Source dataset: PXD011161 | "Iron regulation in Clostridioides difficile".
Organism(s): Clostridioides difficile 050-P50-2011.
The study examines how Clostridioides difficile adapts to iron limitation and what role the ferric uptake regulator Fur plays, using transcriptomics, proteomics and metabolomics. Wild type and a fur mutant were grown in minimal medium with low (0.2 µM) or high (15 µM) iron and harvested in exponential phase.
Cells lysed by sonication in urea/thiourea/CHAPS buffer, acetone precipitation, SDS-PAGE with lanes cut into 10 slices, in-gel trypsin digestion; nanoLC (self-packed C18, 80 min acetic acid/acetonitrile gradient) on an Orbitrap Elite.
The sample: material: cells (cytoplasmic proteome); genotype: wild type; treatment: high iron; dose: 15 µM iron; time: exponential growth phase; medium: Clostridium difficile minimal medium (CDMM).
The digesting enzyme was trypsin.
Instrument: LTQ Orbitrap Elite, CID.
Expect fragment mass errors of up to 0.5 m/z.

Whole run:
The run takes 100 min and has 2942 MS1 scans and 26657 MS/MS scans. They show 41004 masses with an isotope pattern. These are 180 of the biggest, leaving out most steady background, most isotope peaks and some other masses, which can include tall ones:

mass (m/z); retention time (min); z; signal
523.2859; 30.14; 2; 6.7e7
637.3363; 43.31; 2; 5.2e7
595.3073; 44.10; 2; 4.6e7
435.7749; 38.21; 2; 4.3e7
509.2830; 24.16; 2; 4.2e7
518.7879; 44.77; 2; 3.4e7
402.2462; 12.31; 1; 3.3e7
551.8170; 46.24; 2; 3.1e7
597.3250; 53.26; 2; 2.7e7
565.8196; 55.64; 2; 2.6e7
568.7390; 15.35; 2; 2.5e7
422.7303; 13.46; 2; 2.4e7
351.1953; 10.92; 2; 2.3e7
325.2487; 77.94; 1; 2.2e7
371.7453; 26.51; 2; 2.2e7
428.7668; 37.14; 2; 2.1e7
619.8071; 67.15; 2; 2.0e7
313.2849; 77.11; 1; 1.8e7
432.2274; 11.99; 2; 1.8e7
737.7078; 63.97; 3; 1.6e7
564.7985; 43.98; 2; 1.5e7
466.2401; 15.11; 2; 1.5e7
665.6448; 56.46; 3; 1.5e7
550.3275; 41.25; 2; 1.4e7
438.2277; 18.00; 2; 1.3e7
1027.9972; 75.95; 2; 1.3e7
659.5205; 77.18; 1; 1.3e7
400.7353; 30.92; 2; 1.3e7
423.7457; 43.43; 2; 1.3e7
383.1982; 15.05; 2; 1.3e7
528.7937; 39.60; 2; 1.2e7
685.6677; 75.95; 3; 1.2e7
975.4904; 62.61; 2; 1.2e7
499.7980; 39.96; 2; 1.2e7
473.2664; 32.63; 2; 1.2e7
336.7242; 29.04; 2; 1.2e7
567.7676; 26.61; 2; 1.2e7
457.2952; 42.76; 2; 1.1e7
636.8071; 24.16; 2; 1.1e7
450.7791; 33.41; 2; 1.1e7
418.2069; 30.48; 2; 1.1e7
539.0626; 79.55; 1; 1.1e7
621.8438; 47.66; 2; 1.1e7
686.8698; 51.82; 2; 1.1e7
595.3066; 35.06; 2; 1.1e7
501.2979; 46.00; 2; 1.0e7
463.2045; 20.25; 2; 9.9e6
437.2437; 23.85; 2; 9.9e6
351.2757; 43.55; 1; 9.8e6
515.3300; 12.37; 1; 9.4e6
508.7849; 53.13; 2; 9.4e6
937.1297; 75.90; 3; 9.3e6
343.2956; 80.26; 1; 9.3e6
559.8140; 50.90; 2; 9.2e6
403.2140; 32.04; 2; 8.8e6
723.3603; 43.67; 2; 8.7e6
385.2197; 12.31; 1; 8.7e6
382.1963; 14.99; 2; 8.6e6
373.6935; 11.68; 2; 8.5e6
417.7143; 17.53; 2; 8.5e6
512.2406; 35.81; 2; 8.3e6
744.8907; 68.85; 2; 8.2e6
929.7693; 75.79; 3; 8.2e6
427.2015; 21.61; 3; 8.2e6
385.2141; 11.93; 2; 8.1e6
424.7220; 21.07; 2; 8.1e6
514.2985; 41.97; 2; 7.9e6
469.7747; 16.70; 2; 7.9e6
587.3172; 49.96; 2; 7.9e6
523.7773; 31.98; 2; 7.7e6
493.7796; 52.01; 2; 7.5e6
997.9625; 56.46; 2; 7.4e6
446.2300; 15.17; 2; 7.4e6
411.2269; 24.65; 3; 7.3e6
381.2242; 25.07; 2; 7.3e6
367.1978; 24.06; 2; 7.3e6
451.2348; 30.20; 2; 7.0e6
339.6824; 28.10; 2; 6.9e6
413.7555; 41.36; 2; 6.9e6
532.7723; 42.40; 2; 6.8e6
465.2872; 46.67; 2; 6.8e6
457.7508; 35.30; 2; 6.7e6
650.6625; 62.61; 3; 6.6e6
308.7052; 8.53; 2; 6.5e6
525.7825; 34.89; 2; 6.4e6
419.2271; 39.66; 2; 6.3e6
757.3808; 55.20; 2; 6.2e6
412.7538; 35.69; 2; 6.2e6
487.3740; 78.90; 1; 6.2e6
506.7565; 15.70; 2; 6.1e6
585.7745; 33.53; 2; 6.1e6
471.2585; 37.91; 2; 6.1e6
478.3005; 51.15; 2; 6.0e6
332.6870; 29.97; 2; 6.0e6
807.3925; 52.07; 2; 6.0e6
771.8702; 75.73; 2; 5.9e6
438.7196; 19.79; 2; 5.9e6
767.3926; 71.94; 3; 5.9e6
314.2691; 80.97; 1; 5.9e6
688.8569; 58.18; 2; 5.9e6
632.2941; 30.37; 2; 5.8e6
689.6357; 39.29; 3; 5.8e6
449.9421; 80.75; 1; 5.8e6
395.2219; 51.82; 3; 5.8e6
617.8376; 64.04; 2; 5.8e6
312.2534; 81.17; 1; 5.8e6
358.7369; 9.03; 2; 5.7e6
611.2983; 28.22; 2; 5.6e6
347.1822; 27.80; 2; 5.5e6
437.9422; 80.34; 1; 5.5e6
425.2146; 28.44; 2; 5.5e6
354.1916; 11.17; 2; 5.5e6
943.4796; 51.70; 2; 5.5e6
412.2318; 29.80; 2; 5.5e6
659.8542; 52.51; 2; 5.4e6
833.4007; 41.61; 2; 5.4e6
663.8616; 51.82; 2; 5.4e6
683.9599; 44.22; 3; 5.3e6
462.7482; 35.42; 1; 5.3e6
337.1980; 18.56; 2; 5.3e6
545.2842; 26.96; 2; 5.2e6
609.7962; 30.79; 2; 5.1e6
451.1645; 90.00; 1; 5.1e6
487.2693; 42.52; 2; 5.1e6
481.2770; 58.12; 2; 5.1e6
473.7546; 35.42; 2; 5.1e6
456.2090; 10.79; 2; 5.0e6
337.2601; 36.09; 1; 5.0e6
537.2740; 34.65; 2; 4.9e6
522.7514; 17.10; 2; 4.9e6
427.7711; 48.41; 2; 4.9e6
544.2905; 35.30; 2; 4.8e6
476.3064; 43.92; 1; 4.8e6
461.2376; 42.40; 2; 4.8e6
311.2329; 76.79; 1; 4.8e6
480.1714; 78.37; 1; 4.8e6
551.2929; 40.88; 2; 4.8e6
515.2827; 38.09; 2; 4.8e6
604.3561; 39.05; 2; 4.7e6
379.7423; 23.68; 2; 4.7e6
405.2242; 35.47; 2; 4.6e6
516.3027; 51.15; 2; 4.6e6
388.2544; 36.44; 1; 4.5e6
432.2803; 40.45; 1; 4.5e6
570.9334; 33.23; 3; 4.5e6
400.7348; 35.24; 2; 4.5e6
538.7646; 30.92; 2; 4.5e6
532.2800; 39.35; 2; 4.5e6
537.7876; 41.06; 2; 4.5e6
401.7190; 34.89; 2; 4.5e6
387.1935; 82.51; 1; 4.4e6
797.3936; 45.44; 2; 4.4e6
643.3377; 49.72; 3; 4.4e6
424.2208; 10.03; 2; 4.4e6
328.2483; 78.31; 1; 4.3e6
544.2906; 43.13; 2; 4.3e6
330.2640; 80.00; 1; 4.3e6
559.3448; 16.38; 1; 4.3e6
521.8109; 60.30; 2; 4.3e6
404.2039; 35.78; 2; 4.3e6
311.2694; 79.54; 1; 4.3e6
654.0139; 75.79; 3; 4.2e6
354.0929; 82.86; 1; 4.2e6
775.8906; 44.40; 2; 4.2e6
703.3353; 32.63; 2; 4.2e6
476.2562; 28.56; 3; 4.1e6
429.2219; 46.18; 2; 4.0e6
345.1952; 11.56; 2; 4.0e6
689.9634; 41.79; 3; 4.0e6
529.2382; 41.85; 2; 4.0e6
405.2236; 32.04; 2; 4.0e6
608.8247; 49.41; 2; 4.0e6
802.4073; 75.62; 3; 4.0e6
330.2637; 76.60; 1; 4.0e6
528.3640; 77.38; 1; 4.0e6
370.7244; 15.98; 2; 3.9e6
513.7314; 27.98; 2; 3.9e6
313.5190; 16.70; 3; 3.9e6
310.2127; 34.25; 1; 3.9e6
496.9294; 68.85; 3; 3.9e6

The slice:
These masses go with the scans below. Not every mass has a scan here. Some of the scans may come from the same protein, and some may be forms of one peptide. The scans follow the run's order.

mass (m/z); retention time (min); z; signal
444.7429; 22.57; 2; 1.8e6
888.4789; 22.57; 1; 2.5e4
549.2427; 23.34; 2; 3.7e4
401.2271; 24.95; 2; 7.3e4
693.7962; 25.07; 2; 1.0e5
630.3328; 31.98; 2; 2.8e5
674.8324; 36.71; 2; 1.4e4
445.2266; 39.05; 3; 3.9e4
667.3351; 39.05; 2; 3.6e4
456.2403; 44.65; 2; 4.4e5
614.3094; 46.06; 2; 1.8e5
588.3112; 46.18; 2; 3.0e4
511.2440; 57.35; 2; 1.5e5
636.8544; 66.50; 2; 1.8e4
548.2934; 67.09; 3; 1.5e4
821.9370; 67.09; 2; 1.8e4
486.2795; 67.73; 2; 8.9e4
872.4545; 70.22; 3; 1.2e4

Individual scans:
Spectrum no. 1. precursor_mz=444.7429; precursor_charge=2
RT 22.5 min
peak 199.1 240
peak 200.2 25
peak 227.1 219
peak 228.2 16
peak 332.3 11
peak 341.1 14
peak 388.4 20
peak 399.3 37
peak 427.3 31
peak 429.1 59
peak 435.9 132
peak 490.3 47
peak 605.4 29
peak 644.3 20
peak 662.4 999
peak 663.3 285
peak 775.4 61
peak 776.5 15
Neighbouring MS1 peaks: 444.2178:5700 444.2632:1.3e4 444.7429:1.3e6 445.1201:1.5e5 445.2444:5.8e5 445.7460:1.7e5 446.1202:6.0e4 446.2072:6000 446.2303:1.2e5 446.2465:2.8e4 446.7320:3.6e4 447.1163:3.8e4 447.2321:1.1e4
Proposed peptide: LLGDGTANK (prob. 99%)
Ions assigned: 662.4 [y7] | 663.3 [y7 13C] | 199.1 [a2] | 227.1 [b2] | 435.9 [parent-H2O 2+] | 775.4 [y8] | 490.3 [y5] | 399.3 [b4] | 605.4 [y6] | 388.4 [y8 2+] | 644.3 [y7-H2O] | 776.5 [y8 13C] | 332.3 [y3]

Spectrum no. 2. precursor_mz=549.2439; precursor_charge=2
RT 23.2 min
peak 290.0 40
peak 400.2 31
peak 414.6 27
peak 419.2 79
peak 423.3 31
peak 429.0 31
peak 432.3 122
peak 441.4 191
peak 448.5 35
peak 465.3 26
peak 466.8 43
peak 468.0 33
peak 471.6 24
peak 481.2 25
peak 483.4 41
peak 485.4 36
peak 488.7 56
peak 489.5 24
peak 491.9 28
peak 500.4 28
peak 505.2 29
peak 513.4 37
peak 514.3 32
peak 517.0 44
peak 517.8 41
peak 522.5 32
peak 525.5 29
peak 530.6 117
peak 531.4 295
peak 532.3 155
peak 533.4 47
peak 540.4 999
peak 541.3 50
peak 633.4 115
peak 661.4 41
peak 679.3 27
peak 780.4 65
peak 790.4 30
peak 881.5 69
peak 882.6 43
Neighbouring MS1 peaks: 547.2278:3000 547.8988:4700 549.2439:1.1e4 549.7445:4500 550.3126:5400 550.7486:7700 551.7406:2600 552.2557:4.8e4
Proposed peptide: TDTM[+15.9949]TLEDR (prob. 99%)
Ions assigned: 540.4 [parent-H2O 2+] | 441.4 [y7 2+] | 532.3 [y4] | 432.3 [y7-H2O 2+] | 633.4 [y5] | 419.2 [y3] | 881.5 [y7] | 533.4 [y4 13C] | 882.6 [y7 13C] | 661.4 [b6-H2O] | 790.4 [b7-H2O] | 679.3 [b6] | 465.3 [b4]

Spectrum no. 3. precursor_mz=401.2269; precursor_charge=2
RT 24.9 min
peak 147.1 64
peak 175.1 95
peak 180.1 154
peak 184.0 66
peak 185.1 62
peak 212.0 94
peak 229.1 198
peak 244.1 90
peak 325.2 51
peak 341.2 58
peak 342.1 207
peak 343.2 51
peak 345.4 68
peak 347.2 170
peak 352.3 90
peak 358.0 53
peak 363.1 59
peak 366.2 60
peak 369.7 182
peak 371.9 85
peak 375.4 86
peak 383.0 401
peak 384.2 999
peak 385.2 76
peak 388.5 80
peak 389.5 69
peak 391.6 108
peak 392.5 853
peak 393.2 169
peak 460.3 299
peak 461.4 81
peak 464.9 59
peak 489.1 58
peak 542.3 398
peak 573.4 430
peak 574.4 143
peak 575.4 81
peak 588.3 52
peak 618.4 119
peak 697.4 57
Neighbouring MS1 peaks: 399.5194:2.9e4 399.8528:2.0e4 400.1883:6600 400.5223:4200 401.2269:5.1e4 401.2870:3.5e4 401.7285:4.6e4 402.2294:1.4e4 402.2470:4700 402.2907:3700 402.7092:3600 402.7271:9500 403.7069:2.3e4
Proposed peptide: NNILAEK (prob. 90%)
Ions assigned: 392.5 [parent-H2O 2+] | 573.4 [y5] | 460.3 [y4] | 342.1 [b3] | 229.1 [b2] | 347.2 [y3] | 574.4 [y5 13C] | 212.0 [b2-NH3] | 461.4 [y4 13C] | 147.1 [y1] | 325.2 [b3-NH3]

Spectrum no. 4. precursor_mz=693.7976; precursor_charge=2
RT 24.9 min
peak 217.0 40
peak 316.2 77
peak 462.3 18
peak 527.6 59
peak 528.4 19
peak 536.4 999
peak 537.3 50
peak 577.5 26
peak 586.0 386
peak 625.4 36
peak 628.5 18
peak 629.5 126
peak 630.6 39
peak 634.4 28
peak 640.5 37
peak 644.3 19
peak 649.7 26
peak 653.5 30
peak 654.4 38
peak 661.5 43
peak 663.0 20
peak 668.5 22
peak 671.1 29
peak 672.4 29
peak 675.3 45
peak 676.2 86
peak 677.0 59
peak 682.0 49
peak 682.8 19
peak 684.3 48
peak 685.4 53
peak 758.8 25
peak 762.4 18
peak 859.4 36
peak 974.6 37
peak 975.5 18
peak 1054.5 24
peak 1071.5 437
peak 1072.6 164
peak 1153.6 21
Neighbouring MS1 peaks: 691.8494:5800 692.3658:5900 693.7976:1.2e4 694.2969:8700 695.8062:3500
Proposed peptide: SEVPDSM[+15.9949]YNNSK (prob. 99%)
Ions assigned: 536.4 [y9 2+] | 1071.5 [y9] | 586.0 [y10 2+] | 1072.6 [y9 13C] | 316.2 [b3] | 217.0 [b2] | 974.6 [y8] | 859.4 [y7] | 625.4 [y5] | 1054.5 [y9-NH3] | 462.3 [y4] | 762.4 [b7] | 975.5 [y8 13C]

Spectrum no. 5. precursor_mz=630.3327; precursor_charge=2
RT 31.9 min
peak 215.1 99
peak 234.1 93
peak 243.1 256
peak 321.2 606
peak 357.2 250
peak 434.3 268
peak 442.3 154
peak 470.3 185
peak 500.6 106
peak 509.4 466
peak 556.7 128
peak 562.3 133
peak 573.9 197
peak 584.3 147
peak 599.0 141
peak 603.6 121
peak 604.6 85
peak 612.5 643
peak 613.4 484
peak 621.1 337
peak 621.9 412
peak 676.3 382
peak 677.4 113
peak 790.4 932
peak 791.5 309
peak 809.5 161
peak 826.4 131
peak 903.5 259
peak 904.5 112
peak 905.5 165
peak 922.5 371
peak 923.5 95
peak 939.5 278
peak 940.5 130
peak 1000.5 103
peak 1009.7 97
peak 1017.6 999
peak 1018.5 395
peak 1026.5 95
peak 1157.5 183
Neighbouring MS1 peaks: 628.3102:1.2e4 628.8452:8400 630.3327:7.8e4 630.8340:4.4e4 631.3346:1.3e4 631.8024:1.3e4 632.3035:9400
Proposed peptide: IENLNNQISSK (prob. 99%)
Ions assigned: 1017.6 [y9] | 790.4 [y7] | 321.2 [y3] | 509.4 [y9 2+] | 1018.5 [y9 13C] | 676.3 [y6] | 922.5 [b8-NH3] | 621.1 [parent-H2O 2+] | 791.5 [y7 13C] | 939.5 [b8] | 434.3 [y4] | 903.5 [y8] | 243.1 [b2] | 357.2 [b3] | 573.9 [y10 2+] | 470.3 [b4] | 809.5 [b7-NH3] | 442.3 [a4] | 584.3 [b5] | 562.3 [y5] | 826.4 [b7] | 940.5 [b8 13C] | 677.4 [y6 13C] | 904.5 [y8 13C] | 1000.5 [y9-NH3] | 215.1 [a2] | 1026.5 [b9] | 923.5 [b8-NH3 13C] | 234.1 [y2]

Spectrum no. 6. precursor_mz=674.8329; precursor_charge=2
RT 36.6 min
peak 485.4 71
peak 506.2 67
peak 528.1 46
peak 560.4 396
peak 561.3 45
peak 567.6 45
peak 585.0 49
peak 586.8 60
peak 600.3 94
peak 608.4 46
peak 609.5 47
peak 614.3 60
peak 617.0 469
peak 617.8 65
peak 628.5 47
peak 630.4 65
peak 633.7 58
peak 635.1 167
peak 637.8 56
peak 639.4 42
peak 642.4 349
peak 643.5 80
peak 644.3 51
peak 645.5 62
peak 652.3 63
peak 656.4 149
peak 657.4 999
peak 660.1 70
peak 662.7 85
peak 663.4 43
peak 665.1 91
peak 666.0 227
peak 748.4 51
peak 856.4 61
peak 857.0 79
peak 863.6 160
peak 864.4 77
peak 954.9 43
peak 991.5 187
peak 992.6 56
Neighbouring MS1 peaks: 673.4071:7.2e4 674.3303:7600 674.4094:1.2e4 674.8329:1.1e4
Proposed peptide: DIKQDIESM[+15.9949]PR selected as M+1 (prob. 99%)
Ions assigned: 617.0 [y10 2+] | 560.4 [y9 2+] | 991.5 [y8] | 635.1 [y5] | 863.6 [y7] | 600.3 [b5] | 665.1 [parent-H2O 2+] | 864.4 [y7 13C] | 485.4 [b4] | 506.2 [y4] | 992.6 [y8 13C] | 748.4 [y6]

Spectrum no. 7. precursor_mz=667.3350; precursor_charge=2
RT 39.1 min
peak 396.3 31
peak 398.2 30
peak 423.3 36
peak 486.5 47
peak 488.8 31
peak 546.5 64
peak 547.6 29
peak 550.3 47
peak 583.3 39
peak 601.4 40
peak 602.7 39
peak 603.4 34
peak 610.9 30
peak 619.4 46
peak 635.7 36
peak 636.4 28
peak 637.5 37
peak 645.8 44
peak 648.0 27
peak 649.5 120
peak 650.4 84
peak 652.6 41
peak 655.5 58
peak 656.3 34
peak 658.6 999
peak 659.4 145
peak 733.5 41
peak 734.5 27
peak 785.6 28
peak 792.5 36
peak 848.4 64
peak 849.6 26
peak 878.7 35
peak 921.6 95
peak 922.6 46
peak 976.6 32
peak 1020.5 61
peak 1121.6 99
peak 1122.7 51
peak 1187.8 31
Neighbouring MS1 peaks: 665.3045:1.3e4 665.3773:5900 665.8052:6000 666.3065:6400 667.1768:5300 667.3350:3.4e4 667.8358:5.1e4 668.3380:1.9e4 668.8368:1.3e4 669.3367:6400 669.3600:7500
Proposed peptide: ELDKDNPVFEK (prob. 99%)
Ions assigned: 658.6 [parent-H2O 2+] | 848.4 [y7] | 546.5 [y9 2+] | 619.4 [y5] | 733.5 [y6] | 583.3 [b5-H2O] | 423.3 [y3] | 976.6 [y8] | 488.8 [y8 2+] | 849.6 [y7 13C]

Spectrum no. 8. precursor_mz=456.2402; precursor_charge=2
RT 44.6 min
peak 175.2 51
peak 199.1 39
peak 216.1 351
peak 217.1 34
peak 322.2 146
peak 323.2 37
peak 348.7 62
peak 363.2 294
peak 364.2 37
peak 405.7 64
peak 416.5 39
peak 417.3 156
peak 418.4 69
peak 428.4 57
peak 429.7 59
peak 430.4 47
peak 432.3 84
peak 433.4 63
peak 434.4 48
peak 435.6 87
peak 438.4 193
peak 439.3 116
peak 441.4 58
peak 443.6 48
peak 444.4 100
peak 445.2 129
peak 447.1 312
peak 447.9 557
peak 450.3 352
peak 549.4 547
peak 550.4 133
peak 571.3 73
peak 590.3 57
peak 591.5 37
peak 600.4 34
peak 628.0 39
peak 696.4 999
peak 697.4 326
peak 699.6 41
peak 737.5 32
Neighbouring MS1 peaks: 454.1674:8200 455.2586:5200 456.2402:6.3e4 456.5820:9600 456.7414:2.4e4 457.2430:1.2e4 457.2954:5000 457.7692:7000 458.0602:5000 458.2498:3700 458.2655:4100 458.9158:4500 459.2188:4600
Proposed peptide: TNFVQFR (prob. 99%)
Ions assigned: 696.4 [y5] | 549.4 [y4] | 450.3 [y3] | 216.1 [b2] | 697.4 [y5 13C] | 447.1 [parent-H2O 2+] | 363.2 [b3] | 322.2 [y2] | 550.4 [y4 13C] | 445.2 [b4-NH3] | 432.3 [y3-H2O] | 405.7 [y6 2+] | 590.3 [b5] | 175.2 [y1] | 199.1 [b2-NH3] | 364.2 [b3 13C]

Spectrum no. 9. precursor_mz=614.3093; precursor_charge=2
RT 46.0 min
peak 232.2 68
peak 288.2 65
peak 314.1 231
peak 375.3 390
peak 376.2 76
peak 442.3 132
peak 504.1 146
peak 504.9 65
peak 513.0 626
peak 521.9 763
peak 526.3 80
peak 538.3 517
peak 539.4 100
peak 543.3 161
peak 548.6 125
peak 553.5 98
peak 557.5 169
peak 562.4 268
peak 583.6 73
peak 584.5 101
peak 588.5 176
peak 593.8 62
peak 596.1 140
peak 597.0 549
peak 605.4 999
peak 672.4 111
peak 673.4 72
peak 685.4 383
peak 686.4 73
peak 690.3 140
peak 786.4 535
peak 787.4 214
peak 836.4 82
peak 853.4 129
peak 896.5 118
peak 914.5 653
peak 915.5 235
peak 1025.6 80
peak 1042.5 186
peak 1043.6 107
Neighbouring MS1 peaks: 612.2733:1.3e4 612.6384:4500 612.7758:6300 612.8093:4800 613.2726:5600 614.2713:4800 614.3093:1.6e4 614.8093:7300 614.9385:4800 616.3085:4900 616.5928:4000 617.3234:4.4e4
Proposed peptide: NAQQTFYSLR (prob. 99%)
Ions assigned: 605.4 [parent-H2O 2+] | 521.9 [y8 2+] | 914.5 [y7] | 513.0 [y8-H2O 2+] | 786.4 [y6] | 538.3 [y4] | 375.3 [y3] | 685.4 [y5] | 915.5 [y7 13C] | 314.1 [b3] | 787.4 [y6 13C] | 1042.5 [y8] | 557.5 [y9 2+] | 543.3 [b5] | 690.3 [b6] | 442.3 [b4] | 853.4 [b7] | 896.5 [y7-H2O] | 1043.6 [y8 13C] | 539.4 [y4 13C] | 836.4 [b7-NH3] | 1025.6 [y8-NH3 or a9] | 526.3 [b5-NH3] | 376.2 [y3 13C] | 686.4 [y5 13C] | 288.2 [y2]

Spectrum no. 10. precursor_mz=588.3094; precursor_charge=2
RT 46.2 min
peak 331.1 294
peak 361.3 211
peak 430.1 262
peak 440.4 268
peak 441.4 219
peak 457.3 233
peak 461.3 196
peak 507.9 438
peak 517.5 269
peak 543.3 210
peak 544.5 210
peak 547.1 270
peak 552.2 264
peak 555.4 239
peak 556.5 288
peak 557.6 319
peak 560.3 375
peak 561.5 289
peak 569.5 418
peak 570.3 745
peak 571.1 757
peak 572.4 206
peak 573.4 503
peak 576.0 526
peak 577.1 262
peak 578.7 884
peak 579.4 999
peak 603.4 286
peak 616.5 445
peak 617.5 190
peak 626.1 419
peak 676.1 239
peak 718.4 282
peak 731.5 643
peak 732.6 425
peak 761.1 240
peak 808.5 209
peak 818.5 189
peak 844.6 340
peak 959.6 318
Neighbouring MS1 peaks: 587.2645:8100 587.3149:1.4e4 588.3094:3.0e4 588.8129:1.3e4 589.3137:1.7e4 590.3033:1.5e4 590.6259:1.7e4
Proposed peptide: DSEEVVSVAIK (prob. 65%)
Ions assigned: 579.4 [parent-H2O 2+] | 616.5 [y6] | 560.3 [b5] | 844.6 [y8] | 718.4 [a7] | 517.5 [y5] | 461.3 [b4] | 617.5 [y6 13C]

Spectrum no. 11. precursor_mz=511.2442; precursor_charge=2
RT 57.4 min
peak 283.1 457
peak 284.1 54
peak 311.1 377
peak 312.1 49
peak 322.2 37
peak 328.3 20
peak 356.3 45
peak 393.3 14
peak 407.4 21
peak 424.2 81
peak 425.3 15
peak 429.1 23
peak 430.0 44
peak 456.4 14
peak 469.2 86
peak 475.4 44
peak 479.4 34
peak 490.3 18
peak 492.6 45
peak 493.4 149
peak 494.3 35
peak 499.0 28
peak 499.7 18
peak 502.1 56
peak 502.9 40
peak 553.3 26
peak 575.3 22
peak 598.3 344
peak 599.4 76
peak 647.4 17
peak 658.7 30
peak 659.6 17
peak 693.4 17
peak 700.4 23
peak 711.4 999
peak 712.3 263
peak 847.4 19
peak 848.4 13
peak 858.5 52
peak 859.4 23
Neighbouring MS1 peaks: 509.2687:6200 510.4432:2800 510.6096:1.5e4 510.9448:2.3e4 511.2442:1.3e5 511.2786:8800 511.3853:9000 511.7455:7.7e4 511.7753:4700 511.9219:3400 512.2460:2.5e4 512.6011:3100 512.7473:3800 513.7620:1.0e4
Proposed peptide: YFIEM[+15.9949]FR (prob. 99%)
Ions assigned: 711.4 [y5] | 283.1 [a2] | 311.1 [b2] | 598.3 [y4] | 712.3 [y5 13C] | 469.2 [y3] | 424.2 [b3] | 599.4 [y4 13C] | 858.5 [y6] | 356.3 [y5 2+] | 322.2 [y2] | 553.3 [b4] | 859.4 [y6 13C] | 700.4 [b5] | 847.4 [b6] | 425.3 [b3 13C] | 848.4 [b6 13C]

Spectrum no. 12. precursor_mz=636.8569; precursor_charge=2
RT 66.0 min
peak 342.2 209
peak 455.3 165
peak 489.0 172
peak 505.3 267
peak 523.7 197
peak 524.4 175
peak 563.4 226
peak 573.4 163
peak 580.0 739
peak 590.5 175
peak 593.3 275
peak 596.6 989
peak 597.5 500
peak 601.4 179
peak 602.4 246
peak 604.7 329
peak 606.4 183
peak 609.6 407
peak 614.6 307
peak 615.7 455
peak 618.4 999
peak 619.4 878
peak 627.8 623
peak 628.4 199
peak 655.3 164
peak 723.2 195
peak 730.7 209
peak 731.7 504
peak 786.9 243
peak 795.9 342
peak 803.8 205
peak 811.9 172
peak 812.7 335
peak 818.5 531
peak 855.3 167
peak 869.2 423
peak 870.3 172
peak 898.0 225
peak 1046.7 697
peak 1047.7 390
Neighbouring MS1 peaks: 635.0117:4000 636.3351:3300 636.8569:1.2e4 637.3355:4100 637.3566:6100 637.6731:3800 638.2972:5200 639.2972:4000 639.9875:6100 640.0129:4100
Proposed peptide: ILDISLIEDNK (prob. 99%)
Ions assigned: 618.4 [y5] | 1046.7 [y9] | 627.8 [parent-H2O 2+] | 818.5 [y7] | 731.7 [y6] | 1047.7 [y9 13C] | 505.3 [y4] | 342.2 [b3] | 601.4 [y5-NH3] | 524.4 [b5-H2O] | 455.3 [b4]

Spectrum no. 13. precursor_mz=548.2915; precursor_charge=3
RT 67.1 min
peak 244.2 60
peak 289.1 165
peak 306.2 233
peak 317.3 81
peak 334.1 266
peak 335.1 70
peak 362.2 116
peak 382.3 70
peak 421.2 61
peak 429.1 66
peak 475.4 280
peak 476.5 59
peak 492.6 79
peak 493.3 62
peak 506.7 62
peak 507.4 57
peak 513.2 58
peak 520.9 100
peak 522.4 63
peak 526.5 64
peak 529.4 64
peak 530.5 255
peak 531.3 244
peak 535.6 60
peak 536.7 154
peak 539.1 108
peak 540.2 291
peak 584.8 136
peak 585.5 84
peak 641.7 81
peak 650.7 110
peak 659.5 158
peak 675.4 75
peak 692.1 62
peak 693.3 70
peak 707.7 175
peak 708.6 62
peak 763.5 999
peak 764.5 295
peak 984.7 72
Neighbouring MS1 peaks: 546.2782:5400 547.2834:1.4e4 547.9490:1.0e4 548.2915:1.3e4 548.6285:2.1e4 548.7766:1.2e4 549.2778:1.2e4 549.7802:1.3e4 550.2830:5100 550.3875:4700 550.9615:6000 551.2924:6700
Proposed peptide: YISESIYQLAITNK (prob. 90%)
Ions assigned: 475.4 [y4] | 659.5 [y6] | 584.8 [b10 2+] | 362.2 [y3] | 641.7 [b11 2+] | 984.7 [b8] | 693.3 [b6] | 429.1 [b7 2+] | 529.4 [y5-NH3] | 692.1 [b12 2+] | 493.3 [b4] | 244.2 [y2-NH3] | 476.5 [y4 13C]

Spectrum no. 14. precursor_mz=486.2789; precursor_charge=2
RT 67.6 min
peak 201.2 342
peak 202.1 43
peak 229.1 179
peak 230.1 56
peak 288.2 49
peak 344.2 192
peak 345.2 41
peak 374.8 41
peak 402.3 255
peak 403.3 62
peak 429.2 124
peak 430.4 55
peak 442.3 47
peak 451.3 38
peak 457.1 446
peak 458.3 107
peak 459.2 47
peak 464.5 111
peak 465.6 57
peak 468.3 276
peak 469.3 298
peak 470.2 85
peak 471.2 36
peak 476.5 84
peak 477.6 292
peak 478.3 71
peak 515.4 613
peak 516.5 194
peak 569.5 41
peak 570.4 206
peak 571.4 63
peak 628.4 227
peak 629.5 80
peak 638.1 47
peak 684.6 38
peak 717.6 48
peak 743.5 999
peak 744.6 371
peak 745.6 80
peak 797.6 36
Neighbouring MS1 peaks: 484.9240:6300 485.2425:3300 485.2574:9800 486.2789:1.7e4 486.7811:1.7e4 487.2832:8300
Proposed peptide: DIDILNLR (prob. 99%)
Ions assigned: 743.5 [y6] | 515.4 [y4] | 457.1 [b4] | 744.6 [y6 13C] | 201.2 [a2] | 477.6 [parent-H2O 2+] | 402.3 [y3] | 628.4 [y5] | 570.4 [b5] | 516.5 [y4 13C] | 344.2 [b3] | 229.1 [b2] | 458.3 [b4 13C] | 629.5 [y5 13C] | 571.4 [b5 13C] | 403.3 [y3 13C] | 288.2 [y2] | 797.6 [b7]

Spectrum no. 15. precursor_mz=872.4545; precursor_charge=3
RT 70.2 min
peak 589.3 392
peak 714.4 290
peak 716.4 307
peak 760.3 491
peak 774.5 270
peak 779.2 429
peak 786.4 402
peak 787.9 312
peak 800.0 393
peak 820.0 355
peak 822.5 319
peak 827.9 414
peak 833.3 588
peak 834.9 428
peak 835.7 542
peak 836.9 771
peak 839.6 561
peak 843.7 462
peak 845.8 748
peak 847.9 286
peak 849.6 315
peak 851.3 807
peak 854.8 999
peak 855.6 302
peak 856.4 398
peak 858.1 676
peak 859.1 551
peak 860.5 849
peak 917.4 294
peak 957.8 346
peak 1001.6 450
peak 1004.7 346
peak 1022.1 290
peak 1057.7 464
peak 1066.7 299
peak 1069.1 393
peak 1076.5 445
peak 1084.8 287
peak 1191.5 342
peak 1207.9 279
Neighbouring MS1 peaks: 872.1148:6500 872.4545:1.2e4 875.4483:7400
Proposed peptide: unknown

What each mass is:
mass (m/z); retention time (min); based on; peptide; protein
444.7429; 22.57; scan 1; LLGDGTANK; Sodium:amino acid symporter (A0A381IAC5)
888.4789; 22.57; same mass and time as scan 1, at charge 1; LLGDGTANK; Sodium:amino acid symporter (A0A381IAC5)
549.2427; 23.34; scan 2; TDTM[+15.9949]TLEDR; purH
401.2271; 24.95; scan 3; NNILAEK; purH
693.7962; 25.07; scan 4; SEVPDSM[+15.9949]YNNSK; Multiprotein complex assembly protein (A0A381I8V2)
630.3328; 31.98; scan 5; IENLNNQISSK; Multiprotein complex assembly protein (A0A381I8V2)
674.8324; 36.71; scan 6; DIKQDIESM[+15.9949]PR selected as M+1; Multiprotein complex assembly protein (A0A381I8V2)
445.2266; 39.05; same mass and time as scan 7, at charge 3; ELDKDNPVFEK; Multiprotein complex assembly protein (A0A381I8V2)
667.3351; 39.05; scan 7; ELDKDNPVFEK; Multiprotein complex assembly protein (A0A381I8V2)
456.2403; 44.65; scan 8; TNFVQFR; Sodium:amino acid symporter (A0A381IAC5)
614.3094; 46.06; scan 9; NAQQTFYSLR; Multiprotein complex assembly protein (A0A381I8V2)
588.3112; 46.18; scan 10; DSEEVVSVAIK (uncertain); purH, if the peptide is right
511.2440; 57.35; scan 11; YFIEM[+15.9949]FR; Sodium:amino acid symporter (A0A381IAC5)
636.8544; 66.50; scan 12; ILDISLIEDNK; Multiprotein complex assembly protein (A0A381I8V2)
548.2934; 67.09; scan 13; YISESIYQLAITNK; Multiprotein complex assembly protein (A0A381I8V2)
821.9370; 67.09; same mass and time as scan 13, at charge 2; YISESIYQLAITNK; Multiprotein complex assembly protein (A0A381I8V2)
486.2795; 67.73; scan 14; DIDILNLR; Multiprotein complex assembly protein (A0A381I8V2)
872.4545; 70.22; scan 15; unknown; -

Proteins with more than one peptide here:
- Scans 1, 8 and 11: 3 peptides of Sodium:amino acid symporter (NCTC13307_02178, A0A381IAC5). These scans cover residues 42-64 of its 483 residues.
- Scans 2 and 3: 2 peptides of Bifunctional purine biosynthesis protein PurH (purH, Q18CW0). These scans cover residues 158-166 and 377-383 of its 510 residues. Scan 10 may belong here too.
- Scans 4, 5, 6, 7, 9, 12, 13 and 14: 8 peptides of Multiprotein complex assembly protein (NCTC13307_01813, A0A381I8V2). These scans cover residues 8-18, 20-30, 119-126, 232-242, 293-303, 380-393 and 438-459 of its 467 residues.